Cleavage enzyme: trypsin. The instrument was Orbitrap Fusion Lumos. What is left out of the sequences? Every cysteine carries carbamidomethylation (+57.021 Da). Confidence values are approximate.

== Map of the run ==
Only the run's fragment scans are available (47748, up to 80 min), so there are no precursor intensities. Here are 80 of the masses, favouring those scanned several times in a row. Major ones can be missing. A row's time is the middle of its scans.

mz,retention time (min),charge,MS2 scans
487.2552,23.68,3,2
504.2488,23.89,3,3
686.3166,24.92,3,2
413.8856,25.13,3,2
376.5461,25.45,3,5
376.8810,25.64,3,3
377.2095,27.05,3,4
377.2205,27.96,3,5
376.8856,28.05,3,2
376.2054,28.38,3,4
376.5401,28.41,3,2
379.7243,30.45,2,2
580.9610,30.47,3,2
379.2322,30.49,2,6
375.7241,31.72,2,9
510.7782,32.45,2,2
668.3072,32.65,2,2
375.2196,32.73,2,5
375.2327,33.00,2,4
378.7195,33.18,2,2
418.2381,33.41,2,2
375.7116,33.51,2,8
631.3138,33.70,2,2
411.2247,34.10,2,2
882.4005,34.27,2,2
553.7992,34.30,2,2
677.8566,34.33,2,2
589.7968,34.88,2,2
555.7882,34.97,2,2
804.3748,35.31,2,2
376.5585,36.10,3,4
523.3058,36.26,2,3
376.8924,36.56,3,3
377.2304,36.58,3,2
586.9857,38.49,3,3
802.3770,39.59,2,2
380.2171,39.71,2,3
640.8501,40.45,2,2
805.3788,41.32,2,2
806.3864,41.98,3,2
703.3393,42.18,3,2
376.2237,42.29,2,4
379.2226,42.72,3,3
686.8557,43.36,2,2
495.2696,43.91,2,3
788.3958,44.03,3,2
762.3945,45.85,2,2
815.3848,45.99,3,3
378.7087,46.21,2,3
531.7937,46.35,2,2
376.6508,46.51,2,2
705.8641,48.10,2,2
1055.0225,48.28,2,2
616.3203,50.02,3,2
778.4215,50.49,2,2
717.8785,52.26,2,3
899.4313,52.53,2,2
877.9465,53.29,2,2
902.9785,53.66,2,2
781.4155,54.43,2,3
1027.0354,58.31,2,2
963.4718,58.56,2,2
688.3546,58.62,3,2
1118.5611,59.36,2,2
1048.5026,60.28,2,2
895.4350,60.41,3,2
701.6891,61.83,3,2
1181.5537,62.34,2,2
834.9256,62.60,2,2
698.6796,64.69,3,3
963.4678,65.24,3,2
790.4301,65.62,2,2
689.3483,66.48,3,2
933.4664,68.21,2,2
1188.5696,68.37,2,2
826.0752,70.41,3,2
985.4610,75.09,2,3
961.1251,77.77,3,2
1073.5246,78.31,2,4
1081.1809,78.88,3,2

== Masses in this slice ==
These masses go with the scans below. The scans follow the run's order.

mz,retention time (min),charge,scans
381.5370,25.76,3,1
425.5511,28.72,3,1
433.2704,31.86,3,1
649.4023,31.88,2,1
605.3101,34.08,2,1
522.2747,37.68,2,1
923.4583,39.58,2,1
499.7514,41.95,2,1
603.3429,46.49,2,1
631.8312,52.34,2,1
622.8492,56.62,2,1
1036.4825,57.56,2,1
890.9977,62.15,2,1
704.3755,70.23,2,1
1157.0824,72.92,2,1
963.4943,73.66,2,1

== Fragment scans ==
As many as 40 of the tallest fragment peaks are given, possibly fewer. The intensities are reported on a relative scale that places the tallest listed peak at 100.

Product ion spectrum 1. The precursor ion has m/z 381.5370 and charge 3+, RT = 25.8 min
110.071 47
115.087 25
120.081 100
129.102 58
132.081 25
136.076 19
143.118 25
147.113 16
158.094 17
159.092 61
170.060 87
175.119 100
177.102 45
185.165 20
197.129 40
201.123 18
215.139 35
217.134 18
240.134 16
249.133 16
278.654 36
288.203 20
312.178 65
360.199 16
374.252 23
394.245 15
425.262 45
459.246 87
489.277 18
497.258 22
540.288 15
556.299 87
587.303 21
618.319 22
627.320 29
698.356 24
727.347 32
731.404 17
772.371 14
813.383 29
Proposed sequence: KNTATSDIHR
Confidence in the match: 99%
Annotated peaks: {"110.07": "imm H", "158.09": "y1-NH3", "175.12": "y1", "312.18": "y2", "425.26": "y3", "540.29": "y4", "627.32": "y5"}

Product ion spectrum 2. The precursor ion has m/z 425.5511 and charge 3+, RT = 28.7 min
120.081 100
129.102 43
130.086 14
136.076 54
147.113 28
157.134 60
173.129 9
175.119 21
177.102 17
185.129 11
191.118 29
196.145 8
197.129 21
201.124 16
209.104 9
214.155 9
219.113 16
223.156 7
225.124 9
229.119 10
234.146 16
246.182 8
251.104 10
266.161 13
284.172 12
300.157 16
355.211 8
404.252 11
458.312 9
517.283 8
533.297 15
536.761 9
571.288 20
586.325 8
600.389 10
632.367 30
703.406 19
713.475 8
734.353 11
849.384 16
Proposed sequence: AIQLDYSEAHK
Confidence in the match: 99%
Annotated peaks: {"129.10": "y1-H2O", "130.09": "y1-NH3", "136.08": "imm Y", "147.11": "y1", "157.13": "a2", "185.13": "b2", "266.16": "y2-H2O", "284.17": "y2", "355.21": "y3", "536.76": "y9-H2O++", "571.29": "y5", "734.35": "y6", "849.38": "y7"}

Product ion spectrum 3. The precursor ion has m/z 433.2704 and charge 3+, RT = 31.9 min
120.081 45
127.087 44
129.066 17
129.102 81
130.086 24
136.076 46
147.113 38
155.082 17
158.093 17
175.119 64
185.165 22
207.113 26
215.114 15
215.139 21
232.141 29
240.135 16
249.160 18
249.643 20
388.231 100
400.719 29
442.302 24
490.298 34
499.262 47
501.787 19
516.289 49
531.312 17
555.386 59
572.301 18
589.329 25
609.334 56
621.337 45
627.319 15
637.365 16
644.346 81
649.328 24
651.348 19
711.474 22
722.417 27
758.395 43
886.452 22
Proposed sequence: KTLVLVGAQGVGR
Confidence in the match: 99%
Annotated peaks: {"158.09": "y1-NH3", "175.12": "y1", "215.11": "y2-NH3", "232.14": "y2", "388.23": "y4", "442.30": "b4", "499.26": "y5-NH3", "516.29": "y5", "555.39": "b5", "627.32": "y7-NH3", "644.35": "y7", "711.47": "b7"}

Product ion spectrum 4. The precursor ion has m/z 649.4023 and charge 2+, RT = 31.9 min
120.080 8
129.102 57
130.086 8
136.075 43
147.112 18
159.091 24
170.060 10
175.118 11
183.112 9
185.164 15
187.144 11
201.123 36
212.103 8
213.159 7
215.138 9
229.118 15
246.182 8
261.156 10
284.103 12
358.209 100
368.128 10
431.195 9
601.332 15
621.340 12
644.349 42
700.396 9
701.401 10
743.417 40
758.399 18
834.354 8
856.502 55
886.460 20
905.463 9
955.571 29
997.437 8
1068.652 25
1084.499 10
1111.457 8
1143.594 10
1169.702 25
Proposed sequence: KTLVLVGAQGVGR
Confidence in the match: 99%
Annotated peaks: {"175.12": "y1", "644.35": "y7", "743.42": "y8", "856.50": "y9", "955.57": "y10", "1068.65": "y11", "1169.70": "y12"}

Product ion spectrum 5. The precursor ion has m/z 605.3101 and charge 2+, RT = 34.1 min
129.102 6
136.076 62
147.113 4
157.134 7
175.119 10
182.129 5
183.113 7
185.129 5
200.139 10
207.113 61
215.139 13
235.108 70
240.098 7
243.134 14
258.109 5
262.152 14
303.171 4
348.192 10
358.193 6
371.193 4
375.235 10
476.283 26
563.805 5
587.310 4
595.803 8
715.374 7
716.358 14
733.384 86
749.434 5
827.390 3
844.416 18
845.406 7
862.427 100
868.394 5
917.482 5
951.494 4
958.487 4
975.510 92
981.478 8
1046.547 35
Proposed sequence: YALEQETLSR
Confidence in the match: 99%
Annotated peaks: {"136.08": "imm Y", "157.13": "int AL-CO", "175.12": "y1", "185.13": "int AL", "207.11": "a2", "215.14": "int TL", "235.11": "b2", "240.10": "int EQ-H2O", "243.13": "int LE", "258.11": "int EQ", "262.15": "y2", "348.19": "b3", "358.19": "y6-H2O++", "371.19": "int LEQ", "375.24": "y3", "476.28": "y4", "587.31": "y5-H2O", "715.37": "y6-H2O", "716.36": "y6-NH3", "733.38": "y6", "844.42": "y7-H2O", "845.41": "y7-NH3", "862.43": "y7", "958.49": "y8-NH3", "975.51": "y8", "1046.55": "y9"}

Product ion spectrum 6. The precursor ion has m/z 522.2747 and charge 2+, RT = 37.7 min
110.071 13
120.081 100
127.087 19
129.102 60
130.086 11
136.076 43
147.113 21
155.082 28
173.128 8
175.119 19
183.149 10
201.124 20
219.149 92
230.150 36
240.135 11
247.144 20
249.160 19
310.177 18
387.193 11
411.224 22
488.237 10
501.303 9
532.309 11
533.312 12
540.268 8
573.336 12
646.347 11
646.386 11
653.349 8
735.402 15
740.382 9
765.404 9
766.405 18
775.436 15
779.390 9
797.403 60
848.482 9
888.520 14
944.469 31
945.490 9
Proposed sequence: VFGSLETKY
Confidence in the match: 99%
Annotated peaks: {"120.08": "imm F", "136.08": "imm Y", "173.13": "int SL-CO", "201.12": "int SL", "219.15": "a2", "230.15": "int TK", "247.14": "b2", "310.18": "y2", "411.22": "y3", "540.27": "y4", "653.35": "y5", "740.38": "y6", "779.39": "y7-H2O", "797.40": "y7", "944.47": "y8"}

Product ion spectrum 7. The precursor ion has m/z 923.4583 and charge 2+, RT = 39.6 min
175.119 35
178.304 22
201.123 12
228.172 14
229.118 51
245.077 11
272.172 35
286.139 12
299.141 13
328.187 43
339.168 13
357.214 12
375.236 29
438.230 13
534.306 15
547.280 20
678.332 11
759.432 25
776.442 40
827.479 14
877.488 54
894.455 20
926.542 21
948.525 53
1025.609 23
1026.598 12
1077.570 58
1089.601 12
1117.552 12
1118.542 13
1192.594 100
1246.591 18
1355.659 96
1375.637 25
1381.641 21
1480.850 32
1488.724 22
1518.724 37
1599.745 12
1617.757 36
Proposed sequence: IN(deam)VYYN(deam)EATGGKYVPR
Confidence in the match: 95%
Annotated peaks: {"175.12": "y1", "201.12": "a2", "229.12": "b2", "245.08": "int N(deam)E", "272.17": "y2", "328.19": "b3", "534.31": "y4", "678.33": "y12++", "776.44": "y7", "877.49": "y8", "948.53": "y9", "1077.57": "y10", "1192.59": "y11", "1355.66": "y12", "1518.72": "y13"}

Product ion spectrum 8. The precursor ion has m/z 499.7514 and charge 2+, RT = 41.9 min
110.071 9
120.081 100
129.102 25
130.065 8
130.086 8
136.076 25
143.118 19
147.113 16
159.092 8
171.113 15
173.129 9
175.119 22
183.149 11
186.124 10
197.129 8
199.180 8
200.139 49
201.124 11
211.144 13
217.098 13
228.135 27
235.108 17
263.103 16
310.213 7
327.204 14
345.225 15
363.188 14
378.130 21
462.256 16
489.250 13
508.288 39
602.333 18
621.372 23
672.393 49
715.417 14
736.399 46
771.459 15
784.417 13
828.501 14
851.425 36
Proposed sequence: FDN(deam)LYGIR
Confidence in the match: 99%
Annotated peaks: {"120.08": "imm F", "136.08": "imm Y", "143.12": "int GI-CO", "171.11": "int GI", "175.12": "y1", "235.11": "a2", "263.10": "b2", "345.23": "y3", "378.13": "b3", "508.29": "y4", "621.37": "y5", "736.40": "y6", "851.43": "y7"}

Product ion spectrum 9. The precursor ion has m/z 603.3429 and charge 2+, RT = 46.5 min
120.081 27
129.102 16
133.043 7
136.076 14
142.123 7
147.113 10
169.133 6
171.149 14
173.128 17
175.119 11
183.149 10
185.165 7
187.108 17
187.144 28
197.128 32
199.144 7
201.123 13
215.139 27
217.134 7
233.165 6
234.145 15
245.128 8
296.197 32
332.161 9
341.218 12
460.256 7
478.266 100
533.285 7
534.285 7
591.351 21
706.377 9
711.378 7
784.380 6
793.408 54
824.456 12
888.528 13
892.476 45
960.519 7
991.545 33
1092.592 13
Proposed sequence: unknown

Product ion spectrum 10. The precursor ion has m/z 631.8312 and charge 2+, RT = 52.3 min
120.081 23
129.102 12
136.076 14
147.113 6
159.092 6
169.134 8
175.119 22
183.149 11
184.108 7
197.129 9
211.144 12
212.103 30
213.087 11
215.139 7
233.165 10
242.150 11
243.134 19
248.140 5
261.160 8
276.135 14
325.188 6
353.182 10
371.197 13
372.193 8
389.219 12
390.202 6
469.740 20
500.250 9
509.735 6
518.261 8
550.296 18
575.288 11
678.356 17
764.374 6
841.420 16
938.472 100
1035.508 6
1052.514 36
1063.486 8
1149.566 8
Proposed sequence: LPNPYQFLDR
Confidence in the match: 99%
Annotated peaks: {"120.08": "imm F", "136.08": "imm Y", "175.12": "y1", "183.15": "a2", "184.11": "int PN-CO", "211.14": "b2", "212.10": "int PN", "233.17": "int FL-CO", "248.14": "int QF-CO", "261.16": "int FL", "276.14": "int QF", "325.19": "b3", "389.22": "int QFL", "469.74": "y7++", "550.30": "y4", "575.29": "y9++", "678.36": "y5", "841.42": "y6", "938.47": "y7", "1052.51": "y8", "1149.57": "y9"}

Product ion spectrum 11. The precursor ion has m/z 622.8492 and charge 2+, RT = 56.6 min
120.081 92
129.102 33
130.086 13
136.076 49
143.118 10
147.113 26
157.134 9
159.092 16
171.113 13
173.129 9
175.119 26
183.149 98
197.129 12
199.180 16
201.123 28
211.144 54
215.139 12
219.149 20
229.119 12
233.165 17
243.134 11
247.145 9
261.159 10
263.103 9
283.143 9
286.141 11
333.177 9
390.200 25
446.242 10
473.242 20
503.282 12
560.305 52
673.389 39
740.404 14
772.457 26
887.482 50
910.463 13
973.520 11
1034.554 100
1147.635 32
Proposed sequence: PIFDVIGLGGEK
Confidence in the match: 99%
Annotated peaks: {"120.08": "imm F", "129.10": "y1-H2O", "130.09": "y1-NH3", "143.12": "int IG-CO", "147.11": "y1", "171.11": "int IG", "183.15": "a2", "211.14": "b2", "233.17": "int IF-CO", "261.16": "int IF", "263.10": "int FD", "333.18": "y3", "390.20": "y4", "473.24": "b4", "503.28": "y5", "560.31": "y6", "673.39": "y7", "772.46": "y8", "887.48": "y9", "1034.55": "y10", "1147.64": "y11"}

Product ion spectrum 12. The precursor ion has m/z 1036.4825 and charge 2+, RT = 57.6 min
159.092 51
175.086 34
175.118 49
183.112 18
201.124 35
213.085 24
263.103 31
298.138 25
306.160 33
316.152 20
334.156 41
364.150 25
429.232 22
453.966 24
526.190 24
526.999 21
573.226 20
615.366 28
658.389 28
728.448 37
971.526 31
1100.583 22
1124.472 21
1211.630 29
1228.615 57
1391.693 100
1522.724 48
Proposed sequence: FDTWM(ox)FQEQDLVQAAAR
Confidence in the match: 99%
Annotated peaks: {"159.09": "imm W", "175.12": "y1", "263.10": "b2", "364.15": "b3", "615.37": "y6", "728.45": "y7", "971.53": "y9", "1100.58": "y10", "1228.62": "y11", "1522.72": "y13"}

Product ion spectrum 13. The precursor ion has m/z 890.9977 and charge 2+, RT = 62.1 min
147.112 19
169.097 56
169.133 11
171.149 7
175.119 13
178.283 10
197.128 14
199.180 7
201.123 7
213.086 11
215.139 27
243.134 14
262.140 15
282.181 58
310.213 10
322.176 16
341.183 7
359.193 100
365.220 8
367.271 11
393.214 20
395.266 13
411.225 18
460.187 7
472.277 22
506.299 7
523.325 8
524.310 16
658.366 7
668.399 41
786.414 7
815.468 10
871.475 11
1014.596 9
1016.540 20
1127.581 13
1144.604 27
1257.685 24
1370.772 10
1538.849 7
Proposed sequence: no confident match

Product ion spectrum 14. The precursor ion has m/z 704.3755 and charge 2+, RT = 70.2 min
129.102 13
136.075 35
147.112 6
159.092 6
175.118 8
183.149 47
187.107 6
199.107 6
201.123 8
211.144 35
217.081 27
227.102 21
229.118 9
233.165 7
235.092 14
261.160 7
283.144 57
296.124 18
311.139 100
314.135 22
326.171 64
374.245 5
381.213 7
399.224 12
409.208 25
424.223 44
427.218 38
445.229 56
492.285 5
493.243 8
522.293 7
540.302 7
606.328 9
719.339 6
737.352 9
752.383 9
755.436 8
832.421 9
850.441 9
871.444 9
Proposed sequence: YFILPESLPLDT
Confidence in the match: 99%
Annotated peaks: {"136.08": "imm Y", "183.15": "int LP-CO", "199.11": "int PE-CO", "201.12": "int SL", "211.14": "int LP", "217.08": "y2-H2O", "227.10": "int PE", "229.12": "int LD", "233.17": "int FI-CO", "235.09": "y2", "261.16": "int FI", "283.14": "a2", "296.12": "int PES-H2O", "311.14": "b2", "314.14": "int PES", "326.17": "int PLD", "374.25": "int FIL", "424.22": "b3", "427.22": "y4-H2O", "445.23": "y4", "540.30": "y5-H2O", "832.42": "b7-H2O", "850.44": "b7", "871.44": "y8"}

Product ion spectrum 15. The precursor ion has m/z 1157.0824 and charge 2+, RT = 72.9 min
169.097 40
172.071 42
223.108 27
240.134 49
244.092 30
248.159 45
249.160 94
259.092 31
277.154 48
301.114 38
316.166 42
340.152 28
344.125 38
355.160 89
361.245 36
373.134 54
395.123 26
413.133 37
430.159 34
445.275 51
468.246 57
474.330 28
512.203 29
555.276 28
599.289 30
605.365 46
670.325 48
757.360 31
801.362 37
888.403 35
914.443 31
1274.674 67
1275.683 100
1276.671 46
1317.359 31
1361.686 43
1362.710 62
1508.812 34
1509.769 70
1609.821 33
Proposed sequence: YLGNEEVFSPEQIMAMLLTK
Confidence in the match: 90%
Annotated peaks: {"248.16": "y2", "249.16": "a2", "277.15": "b2", "301.11": "int GNE", "316.17": "b3-H2O", "355.16": "int PEQ", "361.25": "y3", "373.13": "int NEE", "430.16": "int GNEE", "468.25": "int PEQI", "474.33": "y4", "605.37": "y5", "670.33": "int PEQIMA", "1274.67": "y11", "1275.68": "y11 M+1", "1508.81": "y13"}

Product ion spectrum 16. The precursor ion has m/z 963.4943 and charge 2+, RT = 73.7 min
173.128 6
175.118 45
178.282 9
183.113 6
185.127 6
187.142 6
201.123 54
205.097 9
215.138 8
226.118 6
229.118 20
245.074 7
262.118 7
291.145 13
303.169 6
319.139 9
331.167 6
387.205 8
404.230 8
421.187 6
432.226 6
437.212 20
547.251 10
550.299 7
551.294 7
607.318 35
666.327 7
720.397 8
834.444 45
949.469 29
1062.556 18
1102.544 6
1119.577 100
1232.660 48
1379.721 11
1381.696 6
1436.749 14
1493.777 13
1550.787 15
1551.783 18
Proposed sequence: N(deam)IFGGGFLGLDNIGIFDR
Confidence in the match: 95%
Annotated peaks: {"175.12": "y1", "201.12": "a2", "205.10": "int FG", "229.12": "b2", "262.12": "int FGG", "319.14": "int FGGG", "437.21": "y3", "547.25": "b6", "550.30": "y4", "607.32": "y5", "720.40": "y6", "834.44": "y7", "949.47": "y8", "1062.56": "y9", "1102.54": "y10-NH3", "1119.58": "y10", "1232.66": "y11", "1379.72": "y12", "1436.75": "y13", "1493.78": "y14", "1550.79": "y15", "1551.78": "y15 M+1"}

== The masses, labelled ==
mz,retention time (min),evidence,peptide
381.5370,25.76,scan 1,KNTATSDIHR
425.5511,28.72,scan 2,AIQLDYSEAHK
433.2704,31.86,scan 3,KTLVLVGAQGVGR
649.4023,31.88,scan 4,KTLVLVGAQGVGR
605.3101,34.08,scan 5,YALEQETLSR
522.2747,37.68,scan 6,VFGSLETKY
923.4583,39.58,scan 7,IN(deam)VYYN(deam)EATGGKYVPR
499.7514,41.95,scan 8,FDN(deam)LYGIR
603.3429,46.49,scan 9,unknown
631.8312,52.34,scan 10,LPNPYQFLDR
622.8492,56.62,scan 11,PIFDVIGLGGEK
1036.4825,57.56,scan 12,FDTWM(ox)FQEQDLVQAAAR
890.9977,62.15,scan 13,unknown
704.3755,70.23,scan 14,YFILPESLPLDT
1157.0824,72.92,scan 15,YLGNEEVFSPEQIMAMLLTK
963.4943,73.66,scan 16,N(deam)IFGGGFLGLDNIGIFDR